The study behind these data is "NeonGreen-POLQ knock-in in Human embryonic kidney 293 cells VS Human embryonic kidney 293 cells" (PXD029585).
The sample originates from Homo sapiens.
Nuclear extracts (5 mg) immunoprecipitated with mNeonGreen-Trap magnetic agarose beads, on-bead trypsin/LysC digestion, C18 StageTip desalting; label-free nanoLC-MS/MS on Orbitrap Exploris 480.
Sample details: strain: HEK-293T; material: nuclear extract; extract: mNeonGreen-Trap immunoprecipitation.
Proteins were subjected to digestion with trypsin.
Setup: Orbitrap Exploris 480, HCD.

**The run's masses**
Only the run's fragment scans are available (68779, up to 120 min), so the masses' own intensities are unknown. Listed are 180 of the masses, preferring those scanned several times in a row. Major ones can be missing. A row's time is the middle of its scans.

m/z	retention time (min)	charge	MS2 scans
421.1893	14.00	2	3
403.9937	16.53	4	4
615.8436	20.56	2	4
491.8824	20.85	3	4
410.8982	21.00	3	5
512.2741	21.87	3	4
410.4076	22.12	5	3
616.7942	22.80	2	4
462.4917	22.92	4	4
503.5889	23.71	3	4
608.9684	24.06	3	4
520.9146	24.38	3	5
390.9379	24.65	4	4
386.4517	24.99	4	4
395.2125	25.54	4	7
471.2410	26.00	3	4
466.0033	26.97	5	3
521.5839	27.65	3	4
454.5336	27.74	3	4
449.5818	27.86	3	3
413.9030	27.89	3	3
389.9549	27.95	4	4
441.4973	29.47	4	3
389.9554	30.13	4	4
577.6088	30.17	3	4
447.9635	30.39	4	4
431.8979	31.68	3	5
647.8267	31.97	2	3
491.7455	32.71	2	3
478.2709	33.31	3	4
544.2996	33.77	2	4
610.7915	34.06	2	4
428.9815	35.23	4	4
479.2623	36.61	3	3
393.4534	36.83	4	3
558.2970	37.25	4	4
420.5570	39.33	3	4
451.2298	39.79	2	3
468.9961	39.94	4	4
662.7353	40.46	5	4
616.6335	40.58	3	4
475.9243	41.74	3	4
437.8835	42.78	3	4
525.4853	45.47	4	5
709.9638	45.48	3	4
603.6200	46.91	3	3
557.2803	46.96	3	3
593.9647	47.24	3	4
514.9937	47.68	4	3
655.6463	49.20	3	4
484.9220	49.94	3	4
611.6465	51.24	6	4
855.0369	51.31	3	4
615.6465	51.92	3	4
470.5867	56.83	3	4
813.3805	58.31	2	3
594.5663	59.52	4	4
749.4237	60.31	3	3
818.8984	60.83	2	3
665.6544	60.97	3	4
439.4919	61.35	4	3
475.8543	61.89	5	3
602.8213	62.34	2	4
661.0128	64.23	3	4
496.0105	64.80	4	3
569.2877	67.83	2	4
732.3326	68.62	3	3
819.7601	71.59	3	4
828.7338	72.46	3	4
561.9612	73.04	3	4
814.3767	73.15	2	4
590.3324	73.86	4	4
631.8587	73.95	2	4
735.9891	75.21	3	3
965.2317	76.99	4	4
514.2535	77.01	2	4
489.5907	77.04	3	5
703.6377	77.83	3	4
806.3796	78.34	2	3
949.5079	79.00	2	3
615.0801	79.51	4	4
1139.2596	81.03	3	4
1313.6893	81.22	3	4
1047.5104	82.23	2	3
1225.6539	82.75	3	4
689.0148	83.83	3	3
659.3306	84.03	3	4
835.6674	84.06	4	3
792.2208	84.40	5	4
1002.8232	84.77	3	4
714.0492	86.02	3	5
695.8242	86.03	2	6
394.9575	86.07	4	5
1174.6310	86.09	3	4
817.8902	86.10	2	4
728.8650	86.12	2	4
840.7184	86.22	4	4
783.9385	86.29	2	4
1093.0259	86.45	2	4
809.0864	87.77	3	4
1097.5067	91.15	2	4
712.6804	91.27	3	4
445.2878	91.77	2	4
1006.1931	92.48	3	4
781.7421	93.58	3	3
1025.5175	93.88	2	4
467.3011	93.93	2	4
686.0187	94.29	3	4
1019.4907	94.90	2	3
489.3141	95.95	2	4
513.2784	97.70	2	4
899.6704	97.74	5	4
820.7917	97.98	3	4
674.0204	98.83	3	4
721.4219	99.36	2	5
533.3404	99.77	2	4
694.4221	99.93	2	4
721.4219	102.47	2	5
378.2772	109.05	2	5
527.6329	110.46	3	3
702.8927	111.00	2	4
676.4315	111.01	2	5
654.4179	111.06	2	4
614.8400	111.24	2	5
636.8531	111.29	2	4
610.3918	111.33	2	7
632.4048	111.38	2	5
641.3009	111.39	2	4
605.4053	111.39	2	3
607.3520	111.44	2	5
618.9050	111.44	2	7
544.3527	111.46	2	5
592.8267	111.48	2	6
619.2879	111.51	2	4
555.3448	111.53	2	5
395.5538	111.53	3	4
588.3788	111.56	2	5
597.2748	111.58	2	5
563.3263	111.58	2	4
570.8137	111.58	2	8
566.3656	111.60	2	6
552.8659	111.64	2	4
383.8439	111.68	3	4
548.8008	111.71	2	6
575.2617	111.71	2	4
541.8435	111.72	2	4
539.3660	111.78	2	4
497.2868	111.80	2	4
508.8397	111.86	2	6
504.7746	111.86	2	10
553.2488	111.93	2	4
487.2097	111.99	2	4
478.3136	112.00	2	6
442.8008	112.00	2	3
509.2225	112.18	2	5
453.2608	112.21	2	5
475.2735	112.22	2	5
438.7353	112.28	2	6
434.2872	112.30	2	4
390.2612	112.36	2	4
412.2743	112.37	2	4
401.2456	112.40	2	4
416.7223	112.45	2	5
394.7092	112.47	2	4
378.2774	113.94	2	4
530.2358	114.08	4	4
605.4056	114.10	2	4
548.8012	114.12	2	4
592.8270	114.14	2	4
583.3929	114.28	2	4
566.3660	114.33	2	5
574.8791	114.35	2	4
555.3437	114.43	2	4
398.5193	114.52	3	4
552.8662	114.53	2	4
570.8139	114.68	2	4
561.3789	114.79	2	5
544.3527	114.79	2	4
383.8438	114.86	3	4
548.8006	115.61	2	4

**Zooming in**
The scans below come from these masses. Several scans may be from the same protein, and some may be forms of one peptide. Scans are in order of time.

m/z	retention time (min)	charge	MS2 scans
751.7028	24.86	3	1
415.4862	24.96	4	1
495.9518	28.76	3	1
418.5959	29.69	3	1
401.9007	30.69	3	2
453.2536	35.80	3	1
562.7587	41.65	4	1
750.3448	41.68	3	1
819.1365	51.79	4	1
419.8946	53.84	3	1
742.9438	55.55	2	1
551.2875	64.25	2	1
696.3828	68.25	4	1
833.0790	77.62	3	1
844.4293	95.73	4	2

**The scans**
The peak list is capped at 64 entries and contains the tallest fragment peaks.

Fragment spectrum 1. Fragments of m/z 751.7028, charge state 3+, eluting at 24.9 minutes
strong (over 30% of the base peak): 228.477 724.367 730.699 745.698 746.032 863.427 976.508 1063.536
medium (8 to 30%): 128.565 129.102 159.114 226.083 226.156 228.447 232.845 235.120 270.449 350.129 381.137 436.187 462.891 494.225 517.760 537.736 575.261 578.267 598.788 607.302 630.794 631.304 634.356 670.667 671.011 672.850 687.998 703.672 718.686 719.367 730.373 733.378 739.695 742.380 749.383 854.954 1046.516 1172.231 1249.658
Peak labels:
- y9, 1063.536
- prec-NH3 3+, 746.032
- y7, 863.427
- y8, 976.508
- prec-H2O 3+, 745.698
- y5, 634.356
- y11, 1249.658
- y13 2+, 742.380
- y6, 749.383
- y15 2+, 854.954
- b2-H2O, 226.083
- PK internal, 226.156
- b12-NH3 2+, 630.794
- y1-H2O, 129.102
- b10-NH3 2+, 537.736
- prec-CH4SO 3+, 730.373
- b9-NH3 2+, 494.225
- y9-NH3, 1046.516
- b4-NH3, 381.137
- PH internal, 235.120
- y13-H2O 2+, 733.378
Suggested sequence: QDGPM(+15.99)PKPHSVSLNDTETRK - 0.90
Source protein: Vesicle-associated membrane protein-associated protein A (VAPA, Q9P0L0)

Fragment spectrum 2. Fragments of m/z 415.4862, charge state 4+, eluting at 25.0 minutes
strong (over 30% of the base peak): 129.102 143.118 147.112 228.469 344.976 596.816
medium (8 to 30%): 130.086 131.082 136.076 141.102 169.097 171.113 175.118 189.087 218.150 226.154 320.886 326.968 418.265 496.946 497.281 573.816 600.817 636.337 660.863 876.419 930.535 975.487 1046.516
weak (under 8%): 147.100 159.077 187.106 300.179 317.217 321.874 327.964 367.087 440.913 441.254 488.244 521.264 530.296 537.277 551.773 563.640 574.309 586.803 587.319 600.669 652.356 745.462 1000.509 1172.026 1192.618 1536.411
Peak labels:
- y1-H2O, 129.102
- a2, 143.118
- y11 2+, 596.816
- y1, 147.112
- b2, 171.113
- y1-NH3, 130.086
- y2, 218.150
- immonium Y, 136.076
- y14 3+ iso1, 497.281
- y12 2+, 660.863
- y14 3+, 496.946
- y3, 317.217
- y11, 1192.618
- y12 3+, 440.913
- y12-NH3 2+, 652.356
Suggested sequence: AVAPKPSSRGEYVVAK - 0.90
Source protein: NADH dehydrogenase [ubiquinone] iron-sulfur protein 7, mitochondrial (NDUFS7, O75251)

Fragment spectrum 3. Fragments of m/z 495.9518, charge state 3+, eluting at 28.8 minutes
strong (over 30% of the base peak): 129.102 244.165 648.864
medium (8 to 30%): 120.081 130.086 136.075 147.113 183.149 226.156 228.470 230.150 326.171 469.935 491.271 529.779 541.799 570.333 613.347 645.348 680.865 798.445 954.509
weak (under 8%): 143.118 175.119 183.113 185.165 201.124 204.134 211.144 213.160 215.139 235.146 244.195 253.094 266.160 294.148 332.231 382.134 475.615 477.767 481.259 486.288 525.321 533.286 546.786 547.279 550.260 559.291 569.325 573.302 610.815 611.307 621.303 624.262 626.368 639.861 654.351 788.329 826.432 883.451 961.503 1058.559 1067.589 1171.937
Peak labels:
- y1-H2O, 129.102
- y1, 147.113
- immonium Y, 136.075
- y1-NH3, 130.086
- y9 2+, 529.779
- y7, 798.445
- y5, 570.333
- b2-NH3, 211.144
- y4 2+, 235.146
- y10 2+, 573.302
- y9, 1058.559
- y2, 204.134
- y8, 961.503
- y8 2+, 481.259
- y3, 332.231
Suggested sequence: KVLSPYDLTHKGK - 0.99
Source protein: Large ribosomal subunit protein uL16m (MRPL16, Q9NX20)

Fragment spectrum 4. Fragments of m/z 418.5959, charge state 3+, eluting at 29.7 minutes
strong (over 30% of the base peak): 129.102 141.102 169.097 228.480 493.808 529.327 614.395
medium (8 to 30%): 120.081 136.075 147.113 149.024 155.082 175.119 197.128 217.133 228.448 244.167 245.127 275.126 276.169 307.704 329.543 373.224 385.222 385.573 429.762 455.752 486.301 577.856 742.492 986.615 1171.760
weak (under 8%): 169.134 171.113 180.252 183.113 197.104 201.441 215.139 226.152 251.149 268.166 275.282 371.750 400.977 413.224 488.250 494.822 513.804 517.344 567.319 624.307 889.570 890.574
Peak labels:
- y5, 614.395
- y1-H2O, 129.102
- y8 2+, 493.808
- y9 2+, 529.327
- y5 2+, 307.704
- y6, 742.492
- y10 3+, 385.573
- y8, 986.615
- PFK internal, 373.224
- y8 3+, 329.543
- y10 2+, 577.856
- immonium F, 120.081
- b2, 197.128
- y1, 147.113
- y4, 517.344
- a2, 169.134
- y7, 889.570
- y6 2+, 371.750
- b3, 268.166
Suggested sequence: VPAPFKPITRK - 0.99
Source protein: Large ribosomal subunit protein uL16m (MRPL16, Q9NX20)

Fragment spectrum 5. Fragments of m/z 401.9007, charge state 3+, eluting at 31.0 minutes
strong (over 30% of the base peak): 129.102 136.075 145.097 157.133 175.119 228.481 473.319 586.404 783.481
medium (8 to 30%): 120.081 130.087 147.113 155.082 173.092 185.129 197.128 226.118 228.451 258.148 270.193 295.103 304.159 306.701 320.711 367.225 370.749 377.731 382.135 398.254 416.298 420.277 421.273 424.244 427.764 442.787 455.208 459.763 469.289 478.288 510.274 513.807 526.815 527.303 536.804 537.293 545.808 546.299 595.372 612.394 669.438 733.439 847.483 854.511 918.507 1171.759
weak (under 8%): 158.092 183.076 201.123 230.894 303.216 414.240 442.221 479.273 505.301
Peak labels:
- y1-H2O, 129.102
- y4, 473.319
- a2, 157.133
- y5, 586.404
- y7-CH4SO, 783.481
- b2, 185.129
- y8-CH4SO 2+, 427.764
- y1, 147.113
- y1-NH3, 130.087
- y10-H2O 2+, 536.804
- y7, 847.483
- y7 2+, 424.244
- y8 2+, 459.763
- y6, 733.439
- y6 2+, 367.225
- y10-NH3 2+, 537.293
- y6-CH4SO, 669.438
- y10 2+, 545.808
- y10-CH4SO 2+, 513.807
- y3, 416.298
- y2, 303.216
Suggested sequence: IATANM(+15.99)LGIRK - 0.99
Source protein: Large ribosomal subunit protein uL16m (MRPL16, Q9NX20)

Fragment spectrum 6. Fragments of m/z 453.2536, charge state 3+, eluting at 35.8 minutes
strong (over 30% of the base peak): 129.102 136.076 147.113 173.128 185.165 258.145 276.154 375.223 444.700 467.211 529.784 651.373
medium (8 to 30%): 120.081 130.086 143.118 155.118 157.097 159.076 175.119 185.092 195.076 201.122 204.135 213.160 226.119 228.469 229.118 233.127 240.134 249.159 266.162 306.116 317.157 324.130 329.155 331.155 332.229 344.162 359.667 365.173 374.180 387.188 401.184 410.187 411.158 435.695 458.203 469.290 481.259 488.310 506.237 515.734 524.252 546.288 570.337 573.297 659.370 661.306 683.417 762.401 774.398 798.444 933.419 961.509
Against scan 3, this peptide measures about 128.09 Da lighter. Shared peaks include scan 3's y2, y3, y5, y7, y8, y8 2+, y9 2+ and y10 2+.
Peak labels:
- immonium Y, 136.076
- y1-H2O, 129.102
- a2, 185.165
- y9 2+, 529.784
- y1, 147.113
- y8, 961.509
- y1-NH3, 130.086
- y7, 798.444
- b2, 213.160
- y10 2+, 573.297
- y2, 204.135
- y4, 469.290
- y5, 570.337
- y6, 683.417
- y3, 332.229
- y8 2+, 481.259
Suggested sequence: VLSPYDLTHKGK - 0.99
Source protein: Large ribosomal subunit protein uL16m (MRPL16, Q9NX20)

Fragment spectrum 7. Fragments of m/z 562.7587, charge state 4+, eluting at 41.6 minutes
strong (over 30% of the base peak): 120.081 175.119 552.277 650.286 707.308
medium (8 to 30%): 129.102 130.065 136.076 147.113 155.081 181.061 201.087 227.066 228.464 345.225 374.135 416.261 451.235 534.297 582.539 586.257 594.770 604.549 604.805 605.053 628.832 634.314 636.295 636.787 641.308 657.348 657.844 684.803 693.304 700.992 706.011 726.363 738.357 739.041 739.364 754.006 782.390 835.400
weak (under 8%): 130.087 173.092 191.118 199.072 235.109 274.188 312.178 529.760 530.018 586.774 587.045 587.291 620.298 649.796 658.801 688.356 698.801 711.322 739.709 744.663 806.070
Peak labels:
- immonium F, 120.081
- b11 2+, 707.308
- y4, 552.277
- y1, 175.119
- b10 2+, 650.286
- y5, 738.357
- b9 2+, 586.257
- b2-NH3, 227.066
- b11-NH3 2+, 698.801
Suggested sequence: DQEERERNNQNPWTFER - 0.90
Source protein: Large ribosomal subunit protein uL16m (MRPL16, Q9NX20)

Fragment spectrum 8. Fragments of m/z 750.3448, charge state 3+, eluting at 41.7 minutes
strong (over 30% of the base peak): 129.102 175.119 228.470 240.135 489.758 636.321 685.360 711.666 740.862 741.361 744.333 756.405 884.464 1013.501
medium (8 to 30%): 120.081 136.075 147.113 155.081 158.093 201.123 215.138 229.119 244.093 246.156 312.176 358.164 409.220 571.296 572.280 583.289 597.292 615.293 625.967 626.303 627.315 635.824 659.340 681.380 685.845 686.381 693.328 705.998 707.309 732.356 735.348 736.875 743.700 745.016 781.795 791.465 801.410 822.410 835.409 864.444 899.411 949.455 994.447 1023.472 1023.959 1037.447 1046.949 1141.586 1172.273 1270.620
Peak labels:
- y1, 175.119
- y16 3+, 711.666
- prec-NH3 3+, 744.333
- y6, 835.409
- y14 3+ iso1, 626.303
- b16 2+, 1037.447
- b2, 244.093
- y14 3+, 625.967
- y1-NH3, 158.093
- y15-NH3 2+, 994.447
- immonium F, 120.081
- b11 2+, 707.309
- y7, 949.455
Suggested sequence: DQEERERNNQNPWTFER as its M+1 isotope - 0.85
Source protein: Large ribosomal subunit protein uL16m (MRPL16, Q9NX20)

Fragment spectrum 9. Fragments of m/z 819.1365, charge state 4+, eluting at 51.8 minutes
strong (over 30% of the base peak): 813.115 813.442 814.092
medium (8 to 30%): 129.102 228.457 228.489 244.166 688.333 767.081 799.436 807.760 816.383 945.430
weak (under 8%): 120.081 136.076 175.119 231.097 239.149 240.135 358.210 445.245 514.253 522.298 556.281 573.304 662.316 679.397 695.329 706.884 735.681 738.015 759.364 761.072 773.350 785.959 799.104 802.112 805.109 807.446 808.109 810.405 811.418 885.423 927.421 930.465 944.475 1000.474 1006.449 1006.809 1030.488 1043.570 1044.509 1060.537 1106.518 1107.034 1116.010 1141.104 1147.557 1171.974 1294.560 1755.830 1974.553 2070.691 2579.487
Peak labels: no assignments
Suggested sequence: no peptide assigned

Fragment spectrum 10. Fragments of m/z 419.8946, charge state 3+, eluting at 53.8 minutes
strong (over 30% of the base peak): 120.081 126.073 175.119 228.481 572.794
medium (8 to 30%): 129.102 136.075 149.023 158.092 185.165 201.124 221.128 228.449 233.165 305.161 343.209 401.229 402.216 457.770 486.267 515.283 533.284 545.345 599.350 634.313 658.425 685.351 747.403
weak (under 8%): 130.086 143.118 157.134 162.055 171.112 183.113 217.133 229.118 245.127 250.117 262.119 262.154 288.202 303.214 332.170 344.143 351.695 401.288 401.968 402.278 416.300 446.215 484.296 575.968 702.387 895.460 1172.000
Peak labels:
- y1, 175.119
- y9 2+, 572.794
- y8 2+, 515.283
- y7 2+, 457.770
- y6 2+, 401.229
- b9-H2O 2+, 533.284
- y1-NH3, 158.092
- y5-NH3, 685.351
- a2, 201.124
- y5, 702.387
- y5 2+, 351.695
- b3, 344.143
- b2, 229.118
Suggested sequence: LDDLVNWARR - 0.99
Source protein: NADH dehydrogenase [ubiquinone] iron-sulfur protein 7, mitochondrial (NDUFS7, O75251)

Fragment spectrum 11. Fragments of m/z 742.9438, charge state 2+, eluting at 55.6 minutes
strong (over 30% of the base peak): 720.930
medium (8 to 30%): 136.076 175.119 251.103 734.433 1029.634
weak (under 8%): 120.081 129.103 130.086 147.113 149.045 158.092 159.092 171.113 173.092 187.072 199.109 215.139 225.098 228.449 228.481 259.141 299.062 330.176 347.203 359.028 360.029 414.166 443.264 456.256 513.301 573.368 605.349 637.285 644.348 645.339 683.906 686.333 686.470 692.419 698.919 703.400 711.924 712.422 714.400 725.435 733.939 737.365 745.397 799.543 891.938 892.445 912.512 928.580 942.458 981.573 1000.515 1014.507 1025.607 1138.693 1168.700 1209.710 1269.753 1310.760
Peak labels:
- y1, 175.119
- prec-NH3 2+, 734.433
- y9, 1029.634
- prec-H2O 2+, 733.939
- b9, 1025.607
- b8, 912.512
- b10, 1138.693
- y7, 799.543
- y2-NH3, 259.141
- b11, 1209.710
- y12-NH3 2+, 683.906
- y3-NH3, 330.176
- b9 2+, 513.301
- y8, 928.580
- y11-NH3, 1269.753
- y1-NH3, 158.092
- a2, 171.113
- b12, 1310.760
- y5, 573.368
- b2, 199.109
- b4, 456.256
- y12 2+, 692.419
- y4-NH3, 443.264
- b6, 686.333
- y3, 347.203
- y10-NH3, 1168.700
Suggested sequence: TPTRTEIIILATR - 0.99
Source protein: Small ribosomal subunit protein uS3 (RPS3, P23396)

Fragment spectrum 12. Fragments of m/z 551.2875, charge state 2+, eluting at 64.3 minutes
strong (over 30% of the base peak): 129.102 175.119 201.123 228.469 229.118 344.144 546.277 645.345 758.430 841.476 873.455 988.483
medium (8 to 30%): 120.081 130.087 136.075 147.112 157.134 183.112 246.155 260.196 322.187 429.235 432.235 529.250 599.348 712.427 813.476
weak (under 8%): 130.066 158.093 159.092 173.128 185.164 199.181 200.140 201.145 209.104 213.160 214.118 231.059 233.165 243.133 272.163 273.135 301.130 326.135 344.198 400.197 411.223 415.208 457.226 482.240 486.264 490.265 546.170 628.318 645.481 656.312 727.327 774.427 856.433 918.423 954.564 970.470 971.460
Against scan 10, this peptide measures about 156.10 Da lighter. Recurring here: that scan's b2, b3 and y1. Moved by the same mass: scan 10's y5 to 546.277 (y4 here).
Peak labels:
- y5, 645.345
- b3, 344.144
- y7, 873.455
- y4, 546.277
- y8, 988.483
- a2, 201.123
- y6, 758.430
- b2, 229.118
- y1, 175.119
- a4, 429.235
- y2, 246.155
- y4-NH3, 529.250
- y3, 432.235
- y3-NH3, 415.208
- NW internal, 301.130
- y1-NH3, 158.093
- y8-H2O, 970.470
- immonium W, 159.092
- b3-H2O, 326.135
- y5-NH3, 628.318
- NW-CO internal, 273.135
- VN internal, 214.118
- DD internal, 231.059
- b4, 457.226
- LV-CO internal, 185.164
- y8-NH3, 971.460
- VNW internal, 400.197
- LV internal, 213.160
Suggested sequence: LDDLVNWAR - 0.99
Source protein: NADH dehydrogenase [ubiquinone] iron-sulfur protein 7, mitochondrial (NDUFS7, O75251)

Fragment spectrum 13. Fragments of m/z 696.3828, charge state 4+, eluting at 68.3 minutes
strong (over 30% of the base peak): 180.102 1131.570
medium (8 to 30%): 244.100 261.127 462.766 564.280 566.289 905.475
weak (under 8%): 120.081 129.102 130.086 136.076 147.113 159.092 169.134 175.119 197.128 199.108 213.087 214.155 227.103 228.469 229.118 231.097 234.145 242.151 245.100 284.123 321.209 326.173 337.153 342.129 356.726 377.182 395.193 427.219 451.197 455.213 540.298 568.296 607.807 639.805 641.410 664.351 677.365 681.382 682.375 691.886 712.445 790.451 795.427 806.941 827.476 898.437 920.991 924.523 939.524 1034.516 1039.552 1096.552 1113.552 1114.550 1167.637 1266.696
Peak labels:
- y8 2+, 462.766
- y8, 924.523
- immonium Y, 136.076
- y5, 641.410
- y6, 712.445
- a2, 214.155
- y6 2+, 356.726
- y1-H2O, 129.102
- b15-H2O 2+, 806.941
- b17-H2O 2+, 920.991
- y9, 1039.552
- y7, 827.476
- y1, 147.113
- y5 2+, 321.209
- prec-H2O 4+, 691.886
- b2, 242.151
- b3-NH3, 326.173
- y1-NH3, 130.086
Suggested sequence: QLTSYVGSVRPLVTELDPDAPIRQK - 0.90
Source protein: Nuclear pore complex protein Nup107 (NUP107, P57740)
Probable second peptide in the scan: IM(+15.99)PEDIIINCSK, 2+, precursor 696.35. Ions: y2 234.145, b2 261.127, y3 337.153, y4 451.197, y5 564.280, y6 677.365, y7 790.451, y8 905.475, y9 1034.516, y10 1131.570

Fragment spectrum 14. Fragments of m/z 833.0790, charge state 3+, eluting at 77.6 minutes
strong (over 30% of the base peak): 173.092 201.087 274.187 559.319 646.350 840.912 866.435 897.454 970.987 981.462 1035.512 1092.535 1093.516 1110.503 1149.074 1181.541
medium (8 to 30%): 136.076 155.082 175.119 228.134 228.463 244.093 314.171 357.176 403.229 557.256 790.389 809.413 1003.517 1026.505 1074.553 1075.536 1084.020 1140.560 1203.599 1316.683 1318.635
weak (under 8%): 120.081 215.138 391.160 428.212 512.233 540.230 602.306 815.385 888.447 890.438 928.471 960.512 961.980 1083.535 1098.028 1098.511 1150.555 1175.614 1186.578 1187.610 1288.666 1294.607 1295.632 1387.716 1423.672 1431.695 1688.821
Peak labels:
- b2, 201.087
- y8, 866.435
- y19 2+, 1092.535
- y6, 646.350
- a2, 173.092
- y17 2+, 970.987
- y9, 981.462
- y18 2+, 1035.512
- y20 2+, 1149.074
- y16 2+, 897.454
- y11, 1181.541
- y10, 1110.503
- y5, 559.319
- y2, 274.187
- y15 2+, 840.912
- immonium Y, 136.076
- b10, 1203.599
- y1, 175.119
- y7, 809.413
- LN internal, 228.134
- b3, 314.171
- NE internal, 244.093
- y19-NH3 2+, 1084.020
- b11, 1316.683
- y18-H2O 2+, 1026.505
- ELN internal, 357.176
- y14 2+, 790.389
- y20-NH3 2+, 1140.560
- y3, 403.229
- b9, 1074.553
- b5, 557.256
- b12, 1387.716
- y17-H2O 2+, 961.980
- immonium F, 120.081
- y19-H2O 2+, 1083.535
- b10-NH3, 1186.578
- b4, 428.212
- b10 2+, 602.306
- y16-H2O 2+, 888.447
- NEF internal, 391.160
- b5-NH3, 540.230
- LT internal, 215.138
- y13, 1423.672
- b15, 1688.821
Suggested sequence: AELNEFLTRELAEDGYSGVEVR - 0.99
Source protein: Small ribosomal subunit protein uS3 (RPS3, P23396)

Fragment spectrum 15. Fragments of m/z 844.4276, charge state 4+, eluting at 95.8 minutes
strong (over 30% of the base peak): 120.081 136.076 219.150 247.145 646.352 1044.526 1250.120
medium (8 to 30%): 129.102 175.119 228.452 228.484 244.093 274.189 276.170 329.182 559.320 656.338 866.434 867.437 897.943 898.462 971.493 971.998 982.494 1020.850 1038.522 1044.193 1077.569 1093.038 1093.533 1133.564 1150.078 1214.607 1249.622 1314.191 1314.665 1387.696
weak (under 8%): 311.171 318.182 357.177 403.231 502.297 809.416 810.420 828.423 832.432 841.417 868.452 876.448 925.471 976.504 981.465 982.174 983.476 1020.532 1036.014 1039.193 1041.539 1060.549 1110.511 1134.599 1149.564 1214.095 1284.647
Relative to scan 14, this peptide measures about 877.47 Da heavier. Recurring here: scan 14's y2, y3, y5, y6, y7, y8, y9 and y10.
Peak labels:
- a2, 219.150
- immonium F, 120.081
- immonium Y, 136.076
- b2, 247.145
- y6, 646.352
- y2, 274.189
- y5, 559.320
- y8, 866.434
- y1, 175.119
- FK internal, 276.170
- b16 2+, 898.462
- KAE internal, 329.182
- NE internal, 244.093
- KAE-H2O internal, 311.171
- y9, 981.465
- y3, 403.231
- ELN internal, 357.177
- b3, 318.182
- y7, 809.416
- y4, 502.297
- b10-H2O, 1060.549
- y10, 1110.511
Suggested sequence: FVADGIFKAELNEFLTRELAEDGYSGVEVR - 0.90
Source protein: Small ribosomal subunit protein uS3 (RPS3, P23396)

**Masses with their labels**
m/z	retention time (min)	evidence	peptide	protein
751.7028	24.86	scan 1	QDGPM(+15.99)PKPHSVSLNDTETRK	VAPA
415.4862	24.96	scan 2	AVAPKPSSRGEYVVAK	NDUFS7
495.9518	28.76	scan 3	KVLSPYDLTHKGK	MRPL16
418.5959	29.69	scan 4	VPAPFKPITRK	MRPL16
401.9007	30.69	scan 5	IATANM(+15.99)LGIRK	MRPL16
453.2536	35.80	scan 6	VLSPYDLTHKGK	MRPL16
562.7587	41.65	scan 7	DQEERERNNQNPWTFER	MRPL16
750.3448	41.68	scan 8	DQEERERNNQNPWTFER as its M+1 isotope	MRPL16
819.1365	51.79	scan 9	not assigned	-
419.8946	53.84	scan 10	LDDLVNWARR	NDUFS7
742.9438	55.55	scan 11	TPTRTEIIILATR	RPS3
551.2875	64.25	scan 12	LDDLVNWAR	NDUFS7
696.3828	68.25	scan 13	QLTSYVGSVRPLVTELDPDAPIRQK	NUP107
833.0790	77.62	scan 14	AELNEFLTRELAEDGYSGVEVR	RPS3
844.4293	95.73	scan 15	FVADGIFKAELNEFLTRELAEDGYSGVEVR	RPS3

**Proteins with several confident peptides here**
- Scans 2, 10 and 12: 3 peptides of NADH dehydrogenase [ubiquinone] iron-sulfur protein 7, mitochondrial (NDUFS7, O75251). These scans cover residues 51-76 of its 213 residues.
- Scans 3, 4, 5, 6, 7 and 8: 5 peptides of Large ribosomal subunit protein uL16m (MRPL16, Q9NX20). These scans cover residues 124-134 and 201-240 of its 251 residues.
- Scans 11, 14 and 15: 3 peptides of Small ribosomal subunit protein uS3 (RPS3, P23396). These scans cover residues 11-40 and 42-54 of its 243 residues.